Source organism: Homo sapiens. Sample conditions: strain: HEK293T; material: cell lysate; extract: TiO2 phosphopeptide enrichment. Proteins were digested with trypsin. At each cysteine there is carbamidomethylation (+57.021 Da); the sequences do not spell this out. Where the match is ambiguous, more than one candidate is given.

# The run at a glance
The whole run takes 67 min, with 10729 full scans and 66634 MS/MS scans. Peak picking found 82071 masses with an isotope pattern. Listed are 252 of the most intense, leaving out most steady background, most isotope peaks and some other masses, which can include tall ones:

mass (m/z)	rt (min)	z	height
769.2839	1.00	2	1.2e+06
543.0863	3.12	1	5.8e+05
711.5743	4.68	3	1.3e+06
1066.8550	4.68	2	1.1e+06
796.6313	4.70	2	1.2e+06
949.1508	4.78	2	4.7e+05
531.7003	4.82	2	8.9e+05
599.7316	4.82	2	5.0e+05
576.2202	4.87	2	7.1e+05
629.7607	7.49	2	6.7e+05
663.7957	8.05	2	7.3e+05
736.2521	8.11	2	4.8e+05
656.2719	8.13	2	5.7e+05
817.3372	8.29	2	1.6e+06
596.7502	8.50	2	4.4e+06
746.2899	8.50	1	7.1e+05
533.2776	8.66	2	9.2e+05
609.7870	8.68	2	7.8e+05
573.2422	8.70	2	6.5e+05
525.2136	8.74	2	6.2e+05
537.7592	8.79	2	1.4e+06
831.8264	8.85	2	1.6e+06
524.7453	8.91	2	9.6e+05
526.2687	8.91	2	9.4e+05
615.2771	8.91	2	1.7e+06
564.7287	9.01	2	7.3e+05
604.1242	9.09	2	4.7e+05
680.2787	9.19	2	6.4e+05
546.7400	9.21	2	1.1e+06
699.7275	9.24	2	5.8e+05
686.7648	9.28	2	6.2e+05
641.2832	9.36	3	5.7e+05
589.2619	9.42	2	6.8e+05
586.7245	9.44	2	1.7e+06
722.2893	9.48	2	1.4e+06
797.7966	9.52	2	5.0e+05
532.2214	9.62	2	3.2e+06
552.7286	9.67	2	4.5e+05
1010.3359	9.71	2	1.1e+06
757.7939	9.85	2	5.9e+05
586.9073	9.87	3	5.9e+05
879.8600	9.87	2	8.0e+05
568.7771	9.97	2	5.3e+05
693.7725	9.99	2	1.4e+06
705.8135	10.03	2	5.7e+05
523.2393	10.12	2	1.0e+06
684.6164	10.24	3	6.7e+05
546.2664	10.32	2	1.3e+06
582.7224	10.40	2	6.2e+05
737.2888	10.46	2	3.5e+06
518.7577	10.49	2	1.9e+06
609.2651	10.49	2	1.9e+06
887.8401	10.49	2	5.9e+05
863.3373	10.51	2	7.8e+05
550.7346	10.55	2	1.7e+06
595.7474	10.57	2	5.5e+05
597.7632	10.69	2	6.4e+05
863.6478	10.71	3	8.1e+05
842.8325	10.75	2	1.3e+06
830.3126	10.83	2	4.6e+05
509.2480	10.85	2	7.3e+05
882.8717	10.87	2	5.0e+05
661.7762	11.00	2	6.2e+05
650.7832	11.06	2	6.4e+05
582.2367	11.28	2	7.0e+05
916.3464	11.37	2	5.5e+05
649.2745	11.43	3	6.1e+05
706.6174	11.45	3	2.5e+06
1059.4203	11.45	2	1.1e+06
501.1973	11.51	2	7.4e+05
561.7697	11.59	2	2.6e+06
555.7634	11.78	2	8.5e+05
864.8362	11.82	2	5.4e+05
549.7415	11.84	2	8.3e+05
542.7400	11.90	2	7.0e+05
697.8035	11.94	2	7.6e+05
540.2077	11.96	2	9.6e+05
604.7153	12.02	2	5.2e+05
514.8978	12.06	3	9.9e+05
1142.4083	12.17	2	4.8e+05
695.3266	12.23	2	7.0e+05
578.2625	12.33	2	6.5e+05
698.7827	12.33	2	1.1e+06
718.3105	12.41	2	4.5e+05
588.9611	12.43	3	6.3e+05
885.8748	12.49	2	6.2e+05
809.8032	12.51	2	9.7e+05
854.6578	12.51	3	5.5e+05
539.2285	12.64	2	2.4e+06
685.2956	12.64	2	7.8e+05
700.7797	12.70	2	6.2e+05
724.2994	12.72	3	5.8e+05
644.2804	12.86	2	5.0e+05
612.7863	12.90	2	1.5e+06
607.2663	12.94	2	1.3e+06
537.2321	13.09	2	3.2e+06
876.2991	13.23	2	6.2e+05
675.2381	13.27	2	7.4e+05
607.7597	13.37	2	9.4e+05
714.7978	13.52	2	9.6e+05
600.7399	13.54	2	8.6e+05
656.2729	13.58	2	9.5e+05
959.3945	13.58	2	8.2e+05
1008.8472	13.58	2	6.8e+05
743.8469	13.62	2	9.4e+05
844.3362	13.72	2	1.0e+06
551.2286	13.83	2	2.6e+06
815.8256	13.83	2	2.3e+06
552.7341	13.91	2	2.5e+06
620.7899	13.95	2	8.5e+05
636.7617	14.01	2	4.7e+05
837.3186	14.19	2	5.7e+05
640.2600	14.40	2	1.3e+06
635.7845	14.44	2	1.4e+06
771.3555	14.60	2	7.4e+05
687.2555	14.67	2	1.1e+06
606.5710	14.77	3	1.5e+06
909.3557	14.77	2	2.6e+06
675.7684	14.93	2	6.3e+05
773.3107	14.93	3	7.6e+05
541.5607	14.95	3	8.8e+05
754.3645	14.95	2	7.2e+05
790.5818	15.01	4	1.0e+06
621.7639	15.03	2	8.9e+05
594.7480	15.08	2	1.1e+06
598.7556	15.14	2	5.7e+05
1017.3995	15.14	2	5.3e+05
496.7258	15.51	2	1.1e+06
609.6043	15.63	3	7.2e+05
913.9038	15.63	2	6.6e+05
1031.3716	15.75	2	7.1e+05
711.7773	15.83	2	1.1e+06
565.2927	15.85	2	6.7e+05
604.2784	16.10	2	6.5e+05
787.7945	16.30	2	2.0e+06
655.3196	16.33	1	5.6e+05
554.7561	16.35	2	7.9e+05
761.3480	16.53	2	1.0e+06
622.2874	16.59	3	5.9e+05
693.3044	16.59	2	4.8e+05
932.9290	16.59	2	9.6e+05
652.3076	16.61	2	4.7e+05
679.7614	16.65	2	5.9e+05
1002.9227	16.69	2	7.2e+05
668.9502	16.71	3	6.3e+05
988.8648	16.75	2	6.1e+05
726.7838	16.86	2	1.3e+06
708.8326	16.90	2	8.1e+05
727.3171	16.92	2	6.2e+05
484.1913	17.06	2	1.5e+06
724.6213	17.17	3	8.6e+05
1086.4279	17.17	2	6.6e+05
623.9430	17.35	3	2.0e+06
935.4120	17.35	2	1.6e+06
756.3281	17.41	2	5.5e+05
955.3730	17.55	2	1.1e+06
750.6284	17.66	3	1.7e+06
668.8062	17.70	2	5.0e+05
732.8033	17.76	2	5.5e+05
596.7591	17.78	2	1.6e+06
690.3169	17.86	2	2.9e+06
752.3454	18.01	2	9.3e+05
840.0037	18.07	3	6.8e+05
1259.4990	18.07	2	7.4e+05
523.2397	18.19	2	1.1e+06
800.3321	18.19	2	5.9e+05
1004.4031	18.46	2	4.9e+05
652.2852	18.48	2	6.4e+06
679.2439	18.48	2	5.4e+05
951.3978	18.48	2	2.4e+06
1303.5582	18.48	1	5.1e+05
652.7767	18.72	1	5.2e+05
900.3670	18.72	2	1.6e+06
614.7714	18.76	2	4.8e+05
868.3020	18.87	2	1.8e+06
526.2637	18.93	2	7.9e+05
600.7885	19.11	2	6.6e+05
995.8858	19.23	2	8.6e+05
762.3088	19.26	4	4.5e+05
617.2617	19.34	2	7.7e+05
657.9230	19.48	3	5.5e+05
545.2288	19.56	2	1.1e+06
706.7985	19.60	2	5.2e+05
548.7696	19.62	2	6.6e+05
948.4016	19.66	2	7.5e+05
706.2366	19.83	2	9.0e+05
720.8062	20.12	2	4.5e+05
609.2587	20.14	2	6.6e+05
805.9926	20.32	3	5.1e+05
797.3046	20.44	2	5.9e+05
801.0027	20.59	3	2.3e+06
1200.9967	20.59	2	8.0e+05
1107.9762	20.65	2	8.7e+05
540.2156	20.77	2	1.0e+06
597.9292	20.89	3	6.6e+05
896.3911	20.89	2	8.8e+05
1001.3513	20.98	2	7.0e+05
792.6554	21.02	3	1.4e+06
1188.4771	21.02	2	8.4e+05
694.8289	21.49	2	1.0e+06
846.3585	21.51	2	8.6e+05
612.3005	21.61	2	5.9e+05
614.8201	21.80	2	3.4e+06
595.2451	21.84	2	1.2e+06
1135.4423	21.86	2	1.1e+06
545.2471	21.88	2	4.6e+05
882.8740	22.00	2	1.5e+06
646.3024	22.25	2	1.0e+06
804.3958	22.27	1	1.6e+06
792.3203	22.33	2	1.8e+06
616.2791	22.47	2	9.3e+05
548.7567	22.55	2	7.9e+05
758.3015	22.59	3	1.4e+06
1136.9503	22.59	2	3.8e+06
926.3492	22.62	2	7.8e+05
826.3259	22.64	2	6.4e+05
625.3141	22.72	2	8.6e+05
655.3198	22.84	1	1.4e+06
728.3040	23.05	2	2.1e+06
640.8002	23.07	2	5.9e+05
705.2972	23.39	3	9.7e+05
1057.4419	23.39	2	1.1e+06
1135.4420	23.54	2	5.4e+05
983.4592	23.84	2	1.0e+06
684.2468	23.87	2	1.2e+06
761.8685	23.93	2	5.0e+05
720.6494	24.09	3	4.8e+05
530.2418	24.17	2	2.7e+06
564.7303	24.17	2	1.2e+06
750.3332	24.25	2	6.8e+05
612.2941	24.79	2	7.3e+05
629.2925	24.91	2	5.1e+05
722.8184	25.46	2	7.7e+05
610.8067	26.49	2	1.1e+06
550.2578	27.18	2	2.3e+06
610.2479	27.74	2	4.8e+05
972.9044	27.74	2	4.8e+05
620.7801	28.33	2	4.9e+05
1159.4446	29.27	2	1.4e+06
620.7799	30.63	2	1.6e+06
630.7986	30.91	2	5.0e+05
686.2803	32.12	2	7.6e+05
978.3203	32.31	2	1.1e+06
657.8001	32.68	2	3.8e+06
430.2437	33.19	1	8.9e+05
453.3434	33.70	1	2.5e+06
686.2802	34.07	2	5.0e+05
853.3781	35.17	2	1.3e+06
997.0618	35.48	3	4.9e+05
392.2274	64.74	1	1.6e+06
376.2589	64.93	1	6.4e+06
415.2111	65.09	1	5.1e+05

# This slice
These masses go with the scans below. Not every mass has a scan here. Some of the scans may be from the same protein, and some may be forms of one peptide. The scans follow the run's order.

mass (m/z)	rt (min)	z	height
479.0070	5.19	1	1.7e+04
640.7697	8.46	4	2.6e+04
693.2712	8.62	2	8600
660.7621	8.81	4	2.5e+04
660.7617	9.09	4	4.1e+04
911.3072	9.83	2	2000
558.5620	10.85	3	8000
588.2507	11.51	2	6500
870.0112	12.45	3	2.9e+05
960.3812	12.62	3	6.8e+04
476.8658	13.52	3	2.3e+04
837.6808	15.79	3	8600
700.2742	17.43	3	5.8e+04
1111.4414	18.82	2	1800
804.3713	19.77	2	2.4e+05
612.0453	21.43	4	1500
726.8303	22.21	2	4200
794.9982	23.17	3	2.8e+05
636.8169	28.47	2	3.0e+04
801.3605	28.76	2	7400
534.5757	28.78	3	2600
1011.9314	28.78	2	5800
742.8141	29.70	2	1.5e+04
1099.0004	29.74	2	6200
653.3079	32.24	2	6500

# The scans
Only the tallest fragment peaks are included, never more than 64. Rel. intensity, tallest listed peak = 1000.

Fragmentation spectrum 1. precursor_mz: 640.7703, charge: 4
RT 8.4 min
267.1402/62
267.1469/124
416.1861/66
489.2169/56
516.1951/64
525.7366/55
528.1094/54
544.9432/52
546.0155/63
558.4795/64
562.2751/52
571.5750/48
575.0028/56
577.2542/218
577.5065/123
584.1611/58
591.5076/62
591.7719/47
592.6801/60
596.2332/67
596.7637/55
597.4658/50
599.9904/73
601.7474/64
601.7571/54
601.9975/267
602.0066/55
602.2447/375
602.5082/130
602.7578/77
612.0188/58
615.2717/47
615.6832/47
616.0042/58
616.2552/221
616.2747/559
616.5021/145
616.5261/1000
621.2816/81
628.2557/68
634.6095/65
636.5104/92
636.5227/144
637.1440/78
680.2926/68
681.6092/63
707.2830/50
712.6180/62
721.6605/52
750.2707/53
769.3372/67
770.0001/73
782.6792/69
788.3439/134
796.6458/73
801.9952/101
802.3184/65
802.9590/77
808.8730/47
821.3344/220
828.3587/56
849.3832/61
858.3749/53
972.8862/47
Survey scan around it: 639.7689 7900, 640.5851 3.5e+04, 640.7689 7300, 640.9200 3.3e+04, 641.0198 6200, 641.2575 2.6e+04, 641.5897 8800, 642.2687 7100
Peptide: VGPGNHGTEGSGGERHS[+79.9663]DTDSDRR [uncertain, 40%] or VGPGNHGTEGS[+79.9663]GGERHSDTDSDRR [outside chance, 15%] or VGPGNHGTEGSGGERHSDT[+79.9663]DSDRR [outside chance, 15%] or VGPGNHGTEGSGGERHSDTDS[+79.9663]DRR [outside chance, 10%]
The fragments leave the site open.
Marked peaks (first sequence): 267.1402 -> y4^2, 416.1861 -> b9-H2O^2, 516.1951 -> y8^2, 525.7366 -> b12^2, 562.2751 -> b6, 601.7474 -> y22^4, 616.0042 -> y23^4, 616.2747 -> parent-H3PO4^4, 616.5261 -> parent-H3PO4^4 13C, 636.5104 -> parent-NH3^4, 712.6180 -> y19^3, 801.9952 -> y22^3, 849.3832 -> b9

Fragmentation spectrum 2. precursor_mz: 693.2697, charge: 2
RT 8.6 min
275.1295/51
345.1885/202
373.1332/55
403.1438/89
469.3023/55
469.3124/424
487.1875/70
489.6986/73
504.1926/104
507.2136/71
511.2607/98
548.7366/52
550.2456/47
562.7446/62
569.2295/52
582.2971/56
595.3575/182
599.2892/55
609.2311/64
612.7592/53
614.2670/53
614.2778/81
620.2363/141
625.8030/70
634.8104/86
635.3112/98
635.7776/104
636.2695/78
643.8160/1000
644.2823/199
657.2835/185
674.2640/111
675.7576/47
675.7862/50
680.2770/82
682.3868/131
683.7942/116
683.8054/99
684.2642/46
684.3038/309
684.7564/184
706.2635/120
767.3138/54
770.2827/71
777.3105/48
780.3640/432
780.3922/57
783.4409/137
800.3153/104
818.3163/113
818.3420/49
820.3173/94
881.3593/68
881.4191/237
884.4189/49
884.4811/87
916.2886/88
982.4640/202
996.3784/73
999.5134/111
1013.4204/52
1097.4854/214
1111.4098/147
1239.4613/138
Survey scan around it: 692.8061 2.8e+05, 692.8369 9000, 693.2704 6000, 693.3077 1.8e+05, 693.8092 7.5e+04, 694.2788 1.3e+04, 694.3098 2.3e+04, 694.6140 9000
Peptide: SRTPS[+79.9663]ASNDDQQ [favoured, 80%] or SRT[+79.9663]PSASNDDQQ [outside chance, 15%]
The fragments leave the site open.
Marked peaks (first sequence): 275.1295 -> y2, 345.1885 -> b3, 373.1332 -> y3-NH3, 487.1875 -> y4-H2O, 507.2136 -> b10-H3PO4^2, 511.2607 -> b5-H3PO4, 582.2971 -> b6-H3PO4, 609.2311 -> b5, 620.2363 -> b11^2, 644.2823 -> parent-H3PO4^2, 680.2770 -> b6, 684.2642 -> parent-H2O^2, 684.7564 -> parent-NH3^2, 706.2635 -> y6, 767.3138 -> b7, 777.3105 -> y7, 881.3593 -> b8, 996.3784 -> b9, 1013.4204 -> b10-H3PO4, 1111.4098 -> b10, 1239.4613 -> b11

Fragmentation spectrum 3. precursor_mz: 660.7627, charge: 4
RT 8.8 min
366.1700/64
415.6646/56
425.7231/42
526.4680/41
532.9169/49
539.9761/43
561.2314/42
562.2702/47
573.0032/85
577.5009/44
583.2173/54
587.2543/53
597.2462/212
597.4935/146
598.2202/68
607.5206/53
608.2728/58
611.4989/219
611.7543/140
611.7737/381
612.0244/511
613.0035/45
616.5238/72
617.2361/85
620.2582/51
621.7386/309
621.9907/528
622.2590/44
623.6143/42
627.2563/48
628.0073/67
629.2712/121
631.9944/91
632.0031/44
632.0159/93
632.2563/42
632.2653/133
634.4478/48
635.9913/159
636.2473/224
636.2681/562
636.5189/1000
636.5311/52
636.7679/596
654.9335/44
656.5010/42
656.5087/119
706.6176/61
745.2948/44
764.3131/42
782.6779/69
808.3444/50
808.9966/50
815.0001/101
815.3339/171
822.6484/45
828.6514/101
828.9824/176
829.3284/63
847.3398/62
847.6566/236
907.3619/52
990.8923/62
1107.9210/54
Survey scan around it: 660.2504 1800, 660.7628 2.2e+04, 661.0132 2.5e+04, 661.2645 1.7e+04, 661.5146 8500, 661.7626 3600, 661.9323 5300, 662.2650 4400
Peptide: VGPGNHGTEGS[+79.9663]GGERHSDTDS[+79.9663]DRR [outside chance, 25%] or VGPGNHGTEGSGGERHS[+79.9663]DTDS[+79.9663]DRR [outside chance, 15%] or VGPGNHGTEGS[+79.9663]GGERHSDT[+79.9663]DSDRR [outside chance, 15%] or VGPGNHGTEGS[+79.9663]GGERHS[+79.9663]DTDSDRR [outside chance, 15%]
The fragments leave the site open.
Marked peaks (first sequence): 366.1700 -> y6-H3PO4^2, 562.2702 -> b6, 621.7386 -> y22^4, 621.9907 -> y22^4 13C, 635.9913 -> y23^4, 636.2473 -> y23^4 13C, 636.2681 -> parent-H3PO4^4, 636.5189 -> parent-H3PO4^4 13C, 636.7679 -> parent-H3PO4^4 13C2, 656.5010 -> parent-NH3^4, 822.6484 -> b23^3, 828.6514 -> y22^3, 828.9824 -> y22^3 13C, 829.3284 -> y6, 847.3398 -> y15-H3PO4^2, 847.6566 -> y23^3, 990.8923 -> y18-H3PO4^2

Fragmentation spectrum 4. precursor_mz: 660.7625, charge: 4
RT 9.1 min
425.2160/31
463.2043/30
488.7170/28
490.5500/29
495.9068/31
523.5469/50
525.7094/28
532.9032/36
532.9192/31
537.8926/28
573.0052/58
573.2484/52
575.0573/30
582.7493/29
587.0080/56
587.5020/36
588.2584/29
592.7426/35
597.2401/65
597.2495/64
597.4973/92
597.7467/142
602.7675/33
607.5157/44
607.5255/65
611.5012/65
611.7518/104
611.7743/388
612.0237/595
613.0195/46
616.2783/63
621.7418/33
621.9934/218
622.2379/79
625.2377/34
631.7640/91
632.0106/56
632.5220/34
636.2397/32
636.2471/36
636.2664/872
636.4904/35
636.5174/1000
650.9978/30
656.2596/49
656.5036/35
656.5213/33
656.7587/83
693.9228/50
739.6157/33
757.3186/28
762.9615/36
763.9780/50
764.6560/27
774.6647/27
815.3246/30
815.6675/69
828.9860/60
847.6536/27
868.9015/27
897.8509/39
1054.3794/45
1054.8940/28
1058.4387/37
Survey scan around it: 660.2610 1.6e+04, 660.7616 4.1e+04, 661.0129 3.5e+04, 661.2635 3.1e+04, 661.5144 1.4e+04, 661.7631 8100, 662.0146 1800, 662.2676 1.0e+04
Peptide: VGPGNHGT[+79.9663]EGSGGERHS[+79.9663]DTDSDRR [outside chance, 10%] or VGPGNHGTEGS[+79.9663]GGERHS[+79.9663]DTDSDRR [outside chance, 10%] or VGPGNHGT[+79.9663]EGSGGERHSDTDS[+79.9663]DRR [outside chance, 5%] or VGPGNHGT[+79.9663]EGS[+79.9663]GGERHSDTDSDRR [outside chance, 5%]
The fragments leave the site open.
Marked peaks (first sequence): 425.2160 -> b5, 621.7418 -> y22^4, 636.2664 -> parent-H3PO4^4, 636.5174 -> parent-H3PO4^4 13C, 656.2596 -> parent-H2O^4, 656.5036 -> parent-NH3^4, 656.7587 -> parent-NH3^4 13C, 847.6536 -> y23^3, 1054.3794 -> b20^2

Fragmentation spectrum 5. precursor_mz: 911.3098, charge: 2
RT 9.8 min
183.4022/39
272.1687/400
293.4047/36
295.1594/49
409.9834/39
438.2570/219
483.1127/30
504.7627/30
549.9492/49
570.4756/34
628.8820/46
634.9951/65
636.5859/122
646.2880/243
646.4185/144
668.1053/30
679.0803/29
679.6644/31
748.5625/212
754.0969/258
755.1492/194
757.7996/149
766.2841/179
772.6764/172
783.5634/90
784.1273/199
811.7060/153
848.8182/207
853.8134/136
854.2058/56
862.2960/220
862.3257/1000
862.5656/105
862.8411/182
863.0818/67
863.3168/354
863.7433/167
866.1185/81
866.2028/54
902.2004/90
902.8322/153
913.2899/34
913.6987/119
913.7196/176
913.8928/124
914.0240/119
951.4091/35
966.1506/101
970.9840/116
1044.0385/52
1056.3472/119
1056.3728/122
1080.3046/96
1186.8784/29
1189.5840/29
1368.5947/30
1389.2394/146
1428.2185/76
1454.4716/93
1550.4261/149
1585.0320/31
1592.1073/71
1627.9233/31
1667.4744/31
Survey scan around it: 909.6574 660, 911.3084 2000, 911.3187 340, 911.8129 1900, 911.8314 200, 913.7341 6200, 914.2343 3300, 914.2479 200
Peptide: GDQCCY[+79.9663]SHS[+79.9663]PPTPR [outside chance, 35%] or GDQCCY[+79.9663]SHSPPT[+79.9663]PR [outside chance, 10%] or GDQCCY[+79.9663]S[+79.9663]HSPPTPR [outside chance, 5%]
The fragments leave the site open.
Marked peaks (first sequence): 272.1687 -> y2, 862.3257 -> parent-H3PO4^2, 1550.4261 -> b12

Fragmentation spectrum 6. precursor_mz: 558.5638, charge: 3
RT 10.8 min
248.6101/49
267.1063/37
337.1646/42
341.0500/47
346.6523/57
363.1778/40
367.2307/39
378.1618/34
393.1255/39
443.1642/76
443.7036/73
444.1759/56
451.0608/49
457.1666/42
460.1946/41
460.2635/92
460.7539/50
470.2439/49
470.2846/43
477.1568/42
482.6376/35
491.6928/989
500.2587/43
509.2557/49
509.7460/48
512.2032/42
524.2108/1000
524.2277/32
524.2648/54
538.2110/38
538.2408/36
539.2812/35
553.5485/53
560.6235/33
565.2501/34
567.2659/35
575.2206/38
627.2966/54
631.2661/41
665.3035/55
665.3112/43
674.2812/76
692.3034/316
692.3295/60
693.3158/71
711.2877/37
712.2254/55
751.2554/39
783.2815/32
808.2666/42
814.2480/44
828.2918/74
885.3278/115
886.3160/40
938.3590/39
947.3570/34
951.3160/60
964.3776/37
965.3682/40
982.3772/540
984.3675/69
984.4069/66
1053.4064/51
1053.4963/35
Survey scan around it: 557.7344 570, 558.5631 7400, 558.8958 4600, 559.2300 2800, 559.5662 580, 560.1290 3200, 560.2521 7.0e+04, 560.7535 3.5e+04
Peptide: HEEQPAPGY[+79.9663]DTHGR [secure, 99%]
Marked peaks: 267.1063 -> b2, 346.6523 -> b6^2, 443.1642 -> y7^2, 470.2439 -> y4, 491.6928 -> y8^2, 524.2108 -> b4, 567.2659 -> y5-H2O, 631.2661 -> y11-NH3^2, 674.2812 -> b6-H2O, 692.3034 -> b6, 828.2918 -> y6, 885.3278 -> y7, 964.3776 -> y8-H2O, 965.3682 -> y8-NH3, 982.3772 -> y8, 1053.4064 -> y9

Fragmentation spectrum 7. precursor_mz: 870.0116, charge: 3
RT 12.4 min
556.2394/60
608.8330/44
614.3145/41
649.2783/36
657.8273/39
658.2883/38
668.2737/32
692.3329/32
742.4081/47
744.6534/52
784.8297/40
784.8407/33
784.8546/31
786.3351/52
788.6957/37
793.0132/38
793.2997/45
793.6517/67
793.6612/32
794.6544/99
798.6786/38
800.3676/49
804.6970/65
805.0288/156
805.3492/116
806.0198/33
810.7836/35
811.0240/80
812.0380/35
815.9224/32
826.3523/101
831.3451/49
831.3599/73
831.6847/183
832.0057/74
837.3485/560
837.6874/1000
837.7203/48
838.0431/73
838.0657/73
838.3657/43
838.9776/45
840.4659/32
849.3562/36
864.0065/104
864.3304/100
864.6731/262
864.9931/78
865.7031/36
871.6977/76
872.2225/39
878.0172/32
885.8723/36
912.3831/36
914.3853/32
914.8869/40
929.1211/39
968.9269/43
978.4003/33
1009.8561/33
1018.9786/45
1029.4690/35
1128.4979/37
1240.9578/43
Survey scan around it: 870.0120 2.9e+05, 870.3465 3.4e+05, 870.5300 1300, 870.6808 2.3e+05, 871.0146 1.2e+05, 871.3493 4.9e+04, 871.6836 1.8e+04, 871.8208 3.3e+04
Peptide: KCASSESDSDENQNKSGSEAGS[+79.9663]PR picked at isotope +1 [outside chance, 25%] or KCASSESDSDEN[+0.9840]QNKS[+79.9663]GSEAGSPR [outside chance, 15%] or KCASSESDSDENQNKS[+79.9663]GSEAGSPR picked at isotope +1 [outside chance, 10%] or KCASSESDSDENQNKSGS[+79.9663]EAGSPR picked at isotope +1 [outside chance, 5%]
Marked peaks (first sequence): 649.2783 -> y12^2, 864.0065 -> parent-NH3^3

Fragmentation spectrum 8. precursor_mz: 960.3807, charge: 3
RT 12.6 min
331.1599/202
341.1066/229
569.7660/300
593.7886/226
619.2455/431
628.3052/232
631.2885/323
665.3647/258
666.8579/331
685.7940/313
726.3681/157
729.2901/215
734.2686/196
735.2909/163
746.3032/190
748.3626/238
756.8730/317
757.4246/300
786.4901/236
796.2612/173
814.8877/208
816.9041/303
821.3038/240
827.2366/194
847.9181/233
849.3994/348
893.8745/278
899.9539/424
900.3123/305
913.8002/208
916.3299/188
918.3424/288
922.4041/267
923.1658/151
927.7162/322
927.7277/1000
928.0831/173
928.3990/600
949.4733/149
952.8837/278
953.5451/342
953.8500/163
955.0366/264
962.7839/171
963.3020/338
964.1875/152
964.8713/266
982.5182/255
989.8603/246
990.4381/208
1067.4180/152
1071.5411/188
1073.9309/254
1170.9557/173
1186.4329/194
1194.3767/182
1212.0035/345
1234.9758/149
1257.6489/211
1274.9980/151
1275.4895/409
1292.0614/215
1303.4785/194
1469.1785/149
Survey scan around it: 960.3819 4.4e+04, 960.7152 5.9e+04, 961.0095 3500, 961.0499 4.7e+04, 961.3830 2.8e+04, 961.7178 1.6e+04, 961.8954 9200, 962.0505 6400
Peptide: KSDGACDSPS[+79.9663]S[+79.9663]DKENSSQIAQDHQK [outside chance, 25%] or KSDGACDSPSSDKENS[+79.9663]S[+79.9663]QIAQDHQK [outside chance, 20%] or KSDGACDSPS[+79.9663]SDKENSS[+79.9663]QIAQDHQK [outside chance, 10%] or KSDGACDSPSS[+79.9663]DKENSS[+79.9663]QIAQDHQK [outside chance, 10%]
The fragments leave the site open.
Marked peaks (first sequence): 331.1599 -> b3, 619.2455 -> b6, 628.3052 -> y11^2, 734.2686 -> b7, 748.3626 -> y13-NH3^2, 756.8730 -> y13^2, 821.3038 -> b8, 927.7162 -> parent-H3PO4^3, 949.4733 -> y8-H2O, 1274.9980 -> y22^2, 1275.4895 -> y22^2 13C

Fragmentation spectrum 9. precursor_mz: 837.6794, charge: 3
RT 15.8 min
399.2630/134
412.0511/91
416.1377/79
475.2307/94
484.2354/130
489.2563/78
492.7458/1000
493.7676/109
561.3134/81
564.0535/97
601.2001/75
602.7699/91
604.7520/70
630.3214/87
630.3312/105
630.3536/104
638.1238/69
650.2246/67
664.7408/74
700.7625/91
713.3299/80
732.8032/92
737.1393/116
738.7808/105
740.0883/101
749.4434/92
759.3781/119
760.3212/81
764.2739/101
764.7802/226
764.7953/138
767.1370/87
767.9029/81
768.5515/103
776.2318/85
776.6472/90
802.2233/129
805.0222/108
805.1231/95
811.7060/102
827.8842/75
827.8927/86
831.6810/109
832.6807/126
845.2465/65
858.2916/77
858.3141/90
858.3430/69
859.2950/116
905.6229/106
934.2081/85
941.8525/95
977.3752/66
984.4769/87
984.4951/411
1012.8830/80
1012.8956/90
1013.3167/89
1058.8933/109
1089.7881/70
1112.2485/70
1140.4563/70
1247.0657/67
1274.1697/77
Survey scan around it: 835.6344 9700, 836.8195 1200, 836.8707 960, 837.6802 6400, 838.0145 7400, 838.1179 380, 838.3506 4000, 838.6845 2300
Peptide: S[+79.9663]GSDSESKPDQEAEPQEAAGAQGR [outside chance, 15%] or SGSDS[+79.9663]ESKPDQEAEPQEAAGAQGR [outside chance, 10%] or SGSDSES[+79.9663]KPDQEAEPQEAAGAQGR [outside chance, 10%] or SGS[+79.9663]DSESKPDQEAEPQEAAGAQGR [outside chance, 5%]
The fragments leave the site open.
Marked peaks (first sequence): 416.1377 -> b5-H3PO4, 484.2354 -> y10-NH3^2, 492.7458 -> y10^2, 630.3312 -> y7, 759.3781 -> y8, 760.3212 -> b8-H3PO4, 764.2739 -> b14^2, 805.0222 -> parent-H3PO4^3, 831.6810 -> parent-H2O^3, 858.2916 -> b8, 984.4769 -> y10, 1140.4563 -> b22^2

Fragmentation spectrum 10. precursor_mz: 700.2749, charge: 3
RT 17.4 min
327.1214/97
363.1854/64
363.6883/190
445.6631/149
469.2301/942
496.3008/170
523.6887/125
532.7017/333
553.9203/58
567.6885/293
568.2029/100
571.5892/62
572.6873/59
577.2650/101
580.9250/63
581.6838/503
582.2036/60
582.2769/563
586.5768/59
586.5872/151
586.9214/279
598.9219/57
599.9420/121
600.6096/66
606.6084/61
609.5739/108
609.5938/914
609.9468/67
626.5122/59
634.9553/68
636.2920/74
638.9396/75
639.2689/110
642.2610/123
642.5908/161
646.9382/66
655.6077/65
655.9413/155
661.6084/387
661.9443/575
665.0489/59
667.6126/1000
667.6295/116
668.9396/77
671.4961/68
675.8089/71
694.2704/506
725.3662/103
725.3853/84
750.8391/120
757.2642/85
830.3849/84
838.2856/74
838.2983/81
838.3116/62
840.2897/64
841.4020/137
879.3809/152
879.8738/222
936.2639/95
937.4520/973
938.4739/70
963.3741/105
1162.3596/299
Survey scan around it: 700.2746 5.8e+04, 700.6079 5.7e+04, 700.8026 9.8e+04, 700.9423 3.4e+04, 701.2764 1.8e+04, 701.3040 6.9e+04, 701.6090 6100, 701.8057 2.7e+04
Peptide: SSS[+79.9663]PCRT[+79.9663]PEPDNDAHLR [uncertain, 55%] or SS[+79.9663]SPCRT[+79.9663]PEPDNDAHLR [outside chance, 15%] or S[+79.9663]SSPCRT[+79.9663]PEPDNDAHLR [outside chance, 15%]
The fragments leave the site open.
Marked peaks (first sequence): 363.1854 -> y6^2, 469.2301 -> y8^2, 496.3008 -> y4, 532.7017 -> b9-H3PO4^2, 572.6873 -> b9-H2O^2, 581.6838 -> b9^2, 582.2769 -> y10^2, 586.5872 -> y14^3, 586.9214 -> y14^3 13C, 667.6126 -> parent-H3PO4^3, 694.2704 -> parent-H2O^3, 725.3662 -> y6, 750.8391 -> y12^2, 830.3849 -> y14-H3PO4^2, 838.2856 -> b7-H3PO4, 879.3809 -> y14^2, 936.2639 -> b7, 937.4520 -> y8, 1162.3596 -> b9

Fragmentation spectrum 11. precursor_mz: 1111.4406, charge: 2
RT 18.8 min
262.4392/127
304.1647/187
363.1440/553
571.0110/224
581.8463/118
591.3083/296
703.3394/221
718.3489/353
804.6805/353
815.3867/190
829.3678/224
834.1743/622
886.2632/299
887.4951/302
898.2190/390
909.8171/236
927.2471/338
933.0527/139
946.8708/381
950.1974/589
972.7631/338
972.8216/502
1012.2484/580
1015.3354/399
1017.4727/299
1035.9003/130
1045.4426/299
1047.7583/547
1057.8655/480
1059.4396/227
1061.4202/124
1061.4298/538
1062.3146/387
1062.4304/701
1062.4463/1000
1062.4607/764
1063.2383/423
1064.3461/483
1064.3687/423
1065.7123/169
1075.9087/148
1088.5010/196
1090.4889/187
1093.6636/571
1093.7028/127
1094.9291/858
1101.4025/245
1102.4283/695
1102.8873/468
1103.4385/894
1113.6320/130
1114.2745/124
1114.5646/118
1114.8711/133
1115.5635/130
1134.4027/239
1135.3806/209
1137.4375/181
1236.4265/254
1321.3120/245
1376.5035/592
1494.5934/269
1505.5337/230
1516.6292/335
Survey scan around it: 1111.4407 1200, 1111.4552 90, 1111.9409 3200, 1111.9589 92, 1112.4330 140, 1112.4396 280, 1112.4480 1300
Peptide: SSLVNESENQSSSSDS[+79.9663]EAER [uncertain, 45%] or SSLVNESENQSSSS[+79.9663]DSEAER [outside chance, 15%] or SSLVNESENQSSS[+79.9663]SDSEAER [outside chance, 10%] or SSLVNESENQSS[+79.9663]SSDSEAER [outside chance, 10%]
The fragments leave the site open.
Marked peaks (first sequence): 304.1647 -> y2, 829.3678 -> b8-NH3, 909.8171 -> y16-NH3^2, 1062.4463 -> parent-H3PO4^2, 1088.5010 -> b10, 1102.4283 -> parent-H2O^2, 1134.4027 -> y10, 1376.5035 -> y12, 1494.5934 -> y14-H3PO4, 1505.5337 -> y13

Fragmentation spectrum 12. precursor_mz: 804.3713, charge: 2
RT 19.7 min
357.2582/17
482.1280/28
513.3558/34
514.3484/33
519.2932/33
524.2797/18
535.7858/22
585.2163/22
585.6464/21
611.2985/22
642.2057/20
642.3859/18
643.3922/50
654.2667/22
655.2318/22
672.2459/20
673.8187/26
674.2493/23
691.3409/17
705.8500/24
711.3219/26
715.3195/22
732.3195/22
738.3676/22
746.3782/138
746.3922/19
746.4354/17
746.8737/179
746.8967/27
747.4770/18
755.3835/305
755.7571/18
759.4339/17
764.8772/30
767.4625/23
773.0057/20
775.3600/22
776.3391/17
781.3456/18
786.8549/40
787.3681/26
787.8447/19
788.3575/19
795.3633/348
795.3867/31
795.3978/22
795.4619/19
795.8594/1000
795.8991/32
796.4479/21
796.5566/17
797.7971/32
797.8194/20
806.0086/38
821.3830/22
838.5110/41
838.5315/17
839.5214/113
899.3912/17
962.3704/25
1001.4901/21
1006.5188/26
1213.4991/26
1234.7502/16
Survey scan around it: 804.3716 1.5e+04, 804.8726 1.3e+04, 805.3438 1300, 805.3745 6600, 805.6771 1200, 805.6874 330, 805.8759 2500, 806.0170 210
Peptide: QEESES[+79.9663]PVERPLK [favoured, 70%] or QEES[+79.9663]ESPVERPLK [outside chance, 20%]
The fragments leave the site open.
Marked peaks (first sequence): 513.3558 -> y4, 585.2163 -> b5-H2O, 611.2985 -> y10^2, 642.3859 -> y5, 672.2459 -> b6-H3PO4, 691.3409 -> y12-H3PO4^2, 755.3835 -> parent-H3PO4^2, 795.3633 -> parent-H2O^2, 795.8594 -> parent-NH3^2, 838.5110 -> y7

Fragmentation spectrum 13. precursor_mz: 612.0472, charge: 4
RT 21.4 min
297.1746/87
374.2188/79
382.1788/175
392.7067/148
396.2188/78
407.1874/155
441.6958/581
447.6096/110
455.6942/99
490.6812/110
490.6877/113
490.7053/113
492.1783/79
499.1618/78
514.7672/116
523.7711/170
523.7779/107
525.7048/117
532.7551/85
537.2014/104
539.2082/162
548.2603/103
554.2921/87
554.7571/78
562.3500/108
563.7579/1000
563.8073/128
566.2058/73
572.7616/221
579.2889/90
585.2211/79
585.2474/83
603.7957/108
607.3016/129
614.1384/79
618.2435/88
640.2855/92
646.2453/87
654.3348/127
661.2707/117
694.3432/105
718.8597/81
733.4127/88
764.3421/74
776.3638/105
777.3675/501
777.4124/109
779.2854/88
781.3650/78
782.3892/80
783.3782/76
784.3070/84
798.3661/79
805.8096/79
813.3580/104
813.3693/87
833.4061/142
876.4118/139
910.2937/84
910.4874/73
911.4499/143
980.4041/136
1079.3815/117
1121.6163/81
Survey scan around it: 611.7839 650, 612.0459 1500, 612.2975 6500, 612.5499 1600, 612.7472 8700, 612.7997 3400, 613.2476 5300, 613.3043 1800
Peptide: PKDEPAELKPDSEDLSSQSSASK [favoured, 75%]
Marked peaks: 382.1788 -> y8-H2O^2, 607.3016 -> y6, 654.3348 -> b12^2, 694.3432 -> y7, 718.8597 -> b13^2, 764.3421 -> y8-NH3, 776.3638 -> b14^2, 781.3650 -> y8, 783.3782 -> y15^2, 876.4118 -> b16^2

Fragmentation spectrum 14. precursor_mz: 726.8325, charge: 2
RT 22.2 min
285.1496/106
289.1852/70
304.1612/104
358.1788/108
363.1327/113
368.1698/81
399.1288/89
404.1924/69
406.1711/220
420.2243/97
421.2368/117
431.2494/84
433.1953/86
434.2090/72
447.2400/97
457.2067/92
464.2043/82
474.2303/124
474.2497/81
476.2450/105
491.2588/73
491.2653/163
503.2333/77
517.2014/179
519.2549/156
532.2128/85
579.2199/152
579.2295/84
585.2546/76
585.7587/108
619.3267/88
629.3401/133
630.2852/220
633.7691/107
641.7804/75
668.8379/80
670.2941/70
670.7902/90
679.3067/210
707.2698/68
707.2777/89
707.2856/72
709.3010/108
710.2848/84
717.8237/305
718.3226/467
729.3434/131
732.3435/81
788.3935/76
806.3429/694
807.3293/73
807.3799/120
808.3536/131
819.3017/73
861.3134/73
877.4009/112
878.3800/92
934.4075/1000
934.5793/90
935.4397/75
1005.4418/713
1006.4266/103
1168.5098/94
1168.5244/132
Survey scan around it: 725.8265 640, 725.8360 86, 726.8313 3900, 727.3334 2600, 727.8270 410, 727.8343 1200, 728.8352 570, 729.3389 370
Peptide: LGNYAGAVQDCER [secure, 99%]
Marked peaks: 304.1612 -> y2, 406.1711 -> GNYA internal, 491.2588 -> a5, 503.2333 -> y9^2, 519.2549 -> b5, 579.2199 -> y4, 630.2852 -> b7-NH3, 641.7804 -> y11^2, 670.2941 -> y12^2, 670.7902 -> y12^2 13C, 707.2777 -> y5, 717.8237 -> parent-H2O^2, 718.3226 -> parent-NH3^2, 806.3429 -> y6, 934.4075 -> y8, 1005.4418 -> y9, 1168.5098 -> y10

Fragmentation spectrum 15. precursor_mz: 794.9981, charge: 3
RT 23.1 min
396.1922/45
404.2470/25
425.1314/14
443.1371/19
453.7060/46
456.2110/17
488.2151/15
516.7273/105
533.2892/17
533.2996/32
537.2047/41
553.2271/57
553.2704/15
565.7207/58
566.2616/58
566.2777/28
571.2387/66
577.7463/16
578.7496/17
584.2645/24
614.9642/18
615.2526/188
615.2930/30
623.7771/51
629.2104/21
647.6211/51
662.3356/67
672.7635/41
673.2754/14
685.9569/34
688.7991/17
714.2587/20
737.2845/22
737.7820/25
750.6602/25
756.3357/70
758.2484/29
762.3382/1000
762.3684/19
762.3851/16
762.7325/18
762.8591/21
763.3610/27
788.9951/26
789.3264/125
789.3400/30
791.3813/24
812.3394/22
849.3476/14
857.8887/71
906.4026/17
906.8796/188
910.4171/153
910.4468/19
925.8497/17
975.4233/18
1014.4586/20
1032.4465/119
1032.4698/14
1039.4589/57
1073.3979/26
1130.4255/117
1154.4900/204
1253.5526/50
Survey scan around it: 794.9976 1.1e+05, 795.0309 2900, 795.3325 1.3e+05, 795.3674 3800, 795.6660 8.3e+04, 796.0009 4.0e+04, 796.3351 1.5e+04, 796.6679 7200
Peptide: no confident match

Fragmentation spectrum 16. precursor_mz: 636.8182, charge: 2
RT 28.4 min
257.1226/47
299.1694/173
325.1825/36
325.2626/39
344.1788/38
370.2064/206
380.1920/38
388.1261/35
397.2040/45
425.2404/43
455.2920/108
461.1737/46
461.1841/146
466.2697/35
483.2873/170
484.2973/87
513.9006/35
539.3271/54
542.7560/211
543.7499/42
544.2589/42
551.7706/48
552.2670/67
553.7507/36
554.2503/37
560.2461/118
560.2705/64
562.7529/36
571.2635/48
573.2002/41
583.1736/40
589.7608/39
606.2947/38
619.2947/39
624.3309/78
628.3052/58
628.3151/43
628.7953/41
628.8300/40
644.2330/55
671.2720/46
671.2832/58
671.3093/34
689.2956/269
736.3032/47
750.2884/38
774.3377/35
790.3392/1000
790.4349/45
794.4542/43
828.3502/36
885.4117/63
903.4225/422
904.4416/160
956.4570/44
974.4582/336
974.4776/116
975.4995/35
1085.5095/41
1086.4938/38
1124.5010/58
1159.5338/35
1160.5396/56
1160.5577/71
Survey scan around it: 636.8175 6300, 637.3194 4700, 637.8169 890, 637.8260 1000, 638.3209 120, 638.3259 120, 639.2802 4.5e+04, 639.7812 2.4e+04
Peptide: LGQALTEVY[+79.9663]AK [secure, 99%]
Marked peaks: 257.1226 -> GQA internal, 299.1694 -> b3, 344.1788 -> LTE internal, 370.2064 -> b4, 461.1841 -> y3, 466.2697 -> b5-NH3, 483.2873 -> b5, 542.7560 -> y9-H2O^2, 551.7706 -> y9^2, 560.2461 -> y4, 571.2635 -> y10-H2O^2, 628.3052 -> parent-NH3^2, 671.2832 -> y5-H2O, 689.2956 -> y5, 790.3392 -> y6, 794.4542 -> b8-H2O, 885.4117 -> y7-H2O, 903.4225 -> y7, 956.4570 -> y8-H2O, 974.4582 -> y8, 1085.5095 -> y9-NH3, 1159.5338 -> y10

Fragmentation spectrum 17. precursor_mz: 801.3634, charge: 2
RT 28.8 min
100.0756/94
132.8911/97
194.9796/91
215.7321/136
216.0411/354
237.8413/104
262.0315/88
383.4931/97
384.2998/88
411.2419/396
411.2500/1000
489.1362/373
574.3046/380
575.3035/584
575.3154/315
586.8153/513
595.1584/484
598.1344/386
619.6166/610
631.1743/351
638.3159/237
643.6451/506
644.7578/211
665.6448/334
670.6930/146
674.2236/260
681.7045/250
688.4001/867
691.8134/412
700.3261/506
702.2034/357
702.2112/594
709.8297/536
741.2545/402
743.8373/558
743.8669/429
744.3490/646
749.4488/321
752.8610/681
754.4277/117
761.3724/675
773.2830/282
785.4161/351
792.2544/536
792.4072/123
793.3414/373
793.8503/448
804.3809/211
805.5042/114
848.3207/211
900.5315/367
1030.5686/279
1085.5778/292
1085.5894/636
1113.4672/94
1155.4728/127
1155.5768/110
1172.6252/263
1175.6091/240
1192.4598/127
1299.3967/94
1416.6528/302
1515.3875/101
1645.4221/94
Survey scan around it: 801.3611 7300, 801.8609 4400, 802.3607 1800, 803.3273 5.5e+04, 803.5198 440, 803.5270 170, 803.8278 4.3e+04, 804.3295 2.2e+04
Peptide: DAY[+79.9663]SGGAVNLYHVR [secure, 99%]
Marked peaks: 216.0411 -> imm(Y(ph)), 411.2500 -> y3, 574.3046 -> y4, 586.8153 -> y11^2, 631.1743 -> b6, 674.2236 -> a7, 702.2112 -> b7, 743.8373 -> y13^2, 1085.5894 -> y10, 1155.5768 -> y11-NH3, 1172.6252 -> y11

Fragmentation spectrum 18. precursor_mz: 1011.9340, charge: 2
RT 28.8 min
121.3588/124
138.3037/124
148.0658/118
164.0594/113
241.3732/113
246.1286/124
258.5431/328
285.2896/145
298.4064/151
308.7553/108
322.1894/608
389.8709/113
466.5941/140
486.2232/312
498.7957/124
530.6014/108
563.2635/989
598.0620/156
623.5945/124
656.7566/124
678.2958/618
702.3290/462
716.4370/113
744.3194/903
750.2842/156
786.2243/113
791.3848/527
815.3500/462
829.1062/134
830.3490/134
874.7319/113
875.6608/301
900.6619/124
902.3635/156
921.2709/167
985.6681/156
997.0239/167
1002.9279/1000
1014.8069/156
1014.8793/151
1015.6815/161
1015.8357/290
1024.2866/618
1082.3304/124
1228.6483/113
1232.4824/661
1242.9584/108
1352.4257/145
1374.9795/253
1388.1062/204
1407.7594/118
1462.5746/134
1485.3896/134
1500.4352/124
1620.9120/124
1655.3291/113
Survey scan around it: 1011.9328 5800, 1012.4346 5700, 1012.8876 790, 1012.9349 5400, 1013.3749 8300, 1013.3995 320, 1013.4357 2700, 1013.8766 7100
Peptide: KIY[+79.9663]CVACQELDSDVDK [probable, 90%]
Marked peaks: 486.2232 -> QELD internal, 563.2635 -> y5, 678.2958 -> y6, 744.3194 -> b5, 791.3848 -> y7, 815.3500 -> b6, 1002.9279 -> parent-H2O^2, 1232.4824 -> b9

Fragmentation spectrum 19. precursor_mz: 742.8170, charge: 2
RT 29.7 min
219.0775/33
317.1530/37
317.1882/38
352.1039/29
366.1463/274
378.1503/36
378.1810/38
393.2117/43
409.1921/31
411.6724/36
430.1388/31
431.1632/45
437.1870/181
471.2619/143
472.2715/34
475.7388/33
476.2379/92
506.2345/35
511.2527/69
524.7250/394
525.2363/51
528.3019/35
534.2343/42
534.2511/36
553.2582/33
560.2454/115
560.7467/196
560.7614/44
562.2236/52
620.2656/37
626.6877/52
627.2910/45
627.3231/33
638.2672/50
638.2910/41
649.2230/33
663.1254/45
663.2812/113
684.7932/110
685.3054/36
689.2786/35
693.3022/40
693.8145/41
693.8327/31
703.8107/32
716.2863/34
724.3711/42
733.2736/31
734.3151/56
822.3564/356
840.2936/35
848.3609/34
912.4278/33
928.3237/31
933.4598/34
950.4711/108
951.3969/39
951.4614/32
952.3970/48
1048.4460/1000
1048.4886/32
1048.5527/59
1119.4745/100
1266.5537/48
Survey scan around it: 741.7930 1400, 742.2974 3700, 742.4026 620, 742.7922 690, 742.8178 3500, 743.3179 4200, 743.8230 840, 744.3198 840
Peptide: SMFAPEPSS[+79.9663]PGAAR [secure, 98%]
Marked peaks: 219.0775 -> b2, 317.1882 -> y3, 366.1463 -> b3, 409.1921 -> a4, 411.6724 -> y8^2, 437.1870 -> b4, 471.2619 -> y5, 475.7388 -> y10-H3PO4^2, 511.2527 -> y11-H3PO4^2, 524.7250 -> y10^2, 534.2343 -> b5, 560.2454 -> y11^2, 620.2656 -> y6-H2O, 627.3231 -> y7-H3PO4, 638.2672 -> y6, 663.2812 -> b6, 693.8327 -> parent-H3PO4^2, 724.3711 -> y8-H3PO4, 734.3151 -> parent-NH3^2, 822.3564 -> y8, 950.4711 -> y10-H3PO4, 951.3969 -> y9, 1048.4460 -> y10, 1119.4745 -> y11, 1266.5537 -> y12

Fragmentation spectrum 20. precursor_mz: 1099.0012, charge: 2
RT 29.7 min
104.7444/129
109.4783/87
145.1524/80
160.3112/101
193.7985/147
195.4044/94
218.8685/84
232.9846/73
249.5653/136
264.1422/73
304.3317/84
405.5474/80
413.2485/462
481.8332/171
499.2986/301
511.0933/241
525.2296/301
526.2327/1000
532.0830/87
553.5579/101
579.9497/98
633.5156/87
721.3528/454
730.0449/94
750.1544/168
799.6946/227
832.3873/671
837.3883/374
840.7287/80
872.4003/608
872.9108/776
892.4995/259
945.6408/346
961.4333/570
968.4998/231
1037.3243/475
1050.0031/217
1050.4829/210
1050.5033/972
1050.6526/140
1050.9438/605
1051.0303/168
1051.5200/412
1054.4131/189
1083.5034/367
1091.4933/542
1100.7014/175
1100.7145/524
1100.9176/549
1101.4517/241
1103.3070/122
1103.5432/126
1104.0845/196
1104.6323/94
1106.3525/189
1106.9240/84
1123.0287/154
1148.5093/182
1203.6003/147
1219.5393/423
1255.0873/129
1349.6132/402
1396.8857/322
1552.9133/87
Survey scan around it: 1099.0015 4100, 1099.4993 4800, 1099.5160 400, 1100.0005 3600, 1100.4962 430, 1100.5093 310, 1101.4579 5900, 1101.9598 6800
Peptide: [-17.0265]-QVAGDAPVEQATAETAS[+79.9663]PVHR [favoured, 70%] or [-17.0265]-QVAGDAPVEQATAET[+79.9663]ASPVHR [outside chance, 15%]
The fragments leave the site open.
Marked peaks (first sequence): 525.2296 -> b6, 721.3528 -> b8, 832.3873 -> b9-H2O, 872.4003 -> y16^2, 961.4333 -> b10-NH3, 1050.0031 -> parent-H3PO4^2, 1148.5093 -> y10, 1219.5393 -> y11

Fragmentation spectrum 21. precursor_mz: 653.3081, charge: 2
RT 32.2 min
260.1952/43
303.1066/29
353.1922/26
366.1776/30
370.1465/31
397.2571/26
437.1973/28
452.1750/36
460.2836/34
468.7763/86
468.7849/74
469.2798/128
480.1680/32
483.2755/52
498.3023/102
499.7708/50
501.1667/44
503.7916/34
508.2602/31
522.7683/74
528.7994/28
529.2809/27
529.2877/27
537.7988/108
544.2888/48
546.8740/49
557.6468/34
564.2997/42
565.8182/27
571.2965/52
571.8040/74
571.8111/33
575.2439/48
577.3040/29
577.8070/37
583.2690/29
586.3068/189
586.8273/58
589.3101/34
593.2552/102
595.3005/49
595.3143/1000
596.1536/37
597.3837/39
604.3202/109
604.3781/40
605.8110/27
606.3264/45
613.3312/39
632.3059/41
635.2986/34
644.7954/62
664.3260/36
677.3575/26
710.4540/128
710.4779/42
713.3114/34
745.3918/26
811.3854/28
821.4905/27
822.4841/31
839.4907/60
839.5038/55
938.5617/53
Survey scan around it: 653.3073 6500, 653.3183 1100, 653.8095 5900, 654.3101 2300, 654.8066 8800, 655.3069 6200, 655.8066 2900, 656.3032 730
Peptide: S[+79.9663]QRPCVTHIK [probable, 90%]
Marked peaks: 260.1952 -> y2, 397.2571 -> y3, 498.3023 -> y4, 597.3837 -> y5, 604.3202 -> parent-H3PO4^2, 644.7954 -> parent-NH3^2, 811.3854 -> b7-H3PO4

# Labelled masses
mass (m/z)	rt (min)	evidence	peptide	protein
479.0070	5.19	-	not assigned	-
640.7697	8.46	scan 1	VGPGNHGTEGSGGERHS[+79.9663]DTDSDRR (site uncertain)	SEC62
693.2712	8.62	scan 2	SRTPS[+79.9663]ASNDDQQ (site uncertain)	SGTA
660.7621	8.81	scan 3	VGPGNHGTEGS[+79.9663]GGERHSDTDS[+79.9663]DRR (only a guess)	SEC62, if the peptide is right
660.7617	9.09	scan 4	VGPGNHGT[+79.9663]EGSGGERHS[+79.9663]DTDSDRR (only a guess)	SEC62, if the peptide is right
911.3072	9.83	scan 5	GDQCCY[+79.9663]SHS[+79.9663]PPTPR (only a guess)	TRMT1, if the peptide is right
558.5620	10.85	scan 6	HEEQPAPGY[+79.9663]DTHGR	TJP1
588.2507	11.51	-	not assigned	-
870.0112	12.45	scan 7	KCASSESDSDENQNKSGSEAGS[+79.9663]PR picked at isotope +1 (only a guess)	CTR9, if the peptide is right
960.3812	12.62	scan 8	KSDGACDSPS[+79.9663]S[+79.9663]DKENSSQIAQDHQK (only a guess)	BAZ1B, if the peptide is right
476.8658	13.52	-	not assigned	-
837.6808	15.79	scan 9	S[+79.9663]GSDSESKPDQEAEPQEAAGAQGR (only a guess)	EPB41L3, if the peptide is right
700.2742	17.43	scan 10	SSS[+79.9663]PCRT[+79.9663]PEPDNDAHLR (site uncertain)	USP20
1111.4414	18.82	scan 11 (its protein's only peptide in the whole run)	SSLVNESENQSSSSDS[+79.9663]EAER (site uncertain)	TCF7L1 (rests on one peptide)
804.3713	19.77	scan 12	QEESES[+79.9663]PVERPLK (site uncertain)	SRPK1
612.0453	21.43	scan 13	PKDEPAELKPDSEDLSSQSSASK (uncertain)	RNF20, if the peptide is right
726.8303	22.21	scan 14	LGNYAGAVQDCER	SGTA
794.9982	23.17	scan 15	not assigned	-
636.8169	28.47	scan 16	LGQALTEVY[+79.9663]AK	HDLBP
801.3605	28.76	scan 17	DAY[+79.9663]SGGAVNLYHVR	PSMB5
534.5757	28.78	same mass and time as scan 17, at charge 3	DAY[+79.9663]SGGAVNLYHVR	PSMB5
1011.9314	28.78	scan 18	KIY[+79.9663]CVACQELDSDVDK	ZNRD2
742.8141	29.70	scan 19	SMFAPEPSS[+79.9663]PGAAR	GTPBP1
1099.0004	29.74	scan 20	[-17.0265]-QVAGDAPVEQATAETAS[+79.9663]PVHR (site uncertain)	RREB1
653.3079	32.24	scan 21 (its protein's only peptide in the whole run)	S[+79.9663]QRPCVTHIK	KLF5 (rests on one peptide)

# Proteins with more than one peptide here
- Scans 2 and 14: 2 peptides of Small glutamine-rich tetratricopeptide repeat-containing protein alpha (SGTA, O43765). These scans cover residues 138-150 and 301-312 of its 313 residues.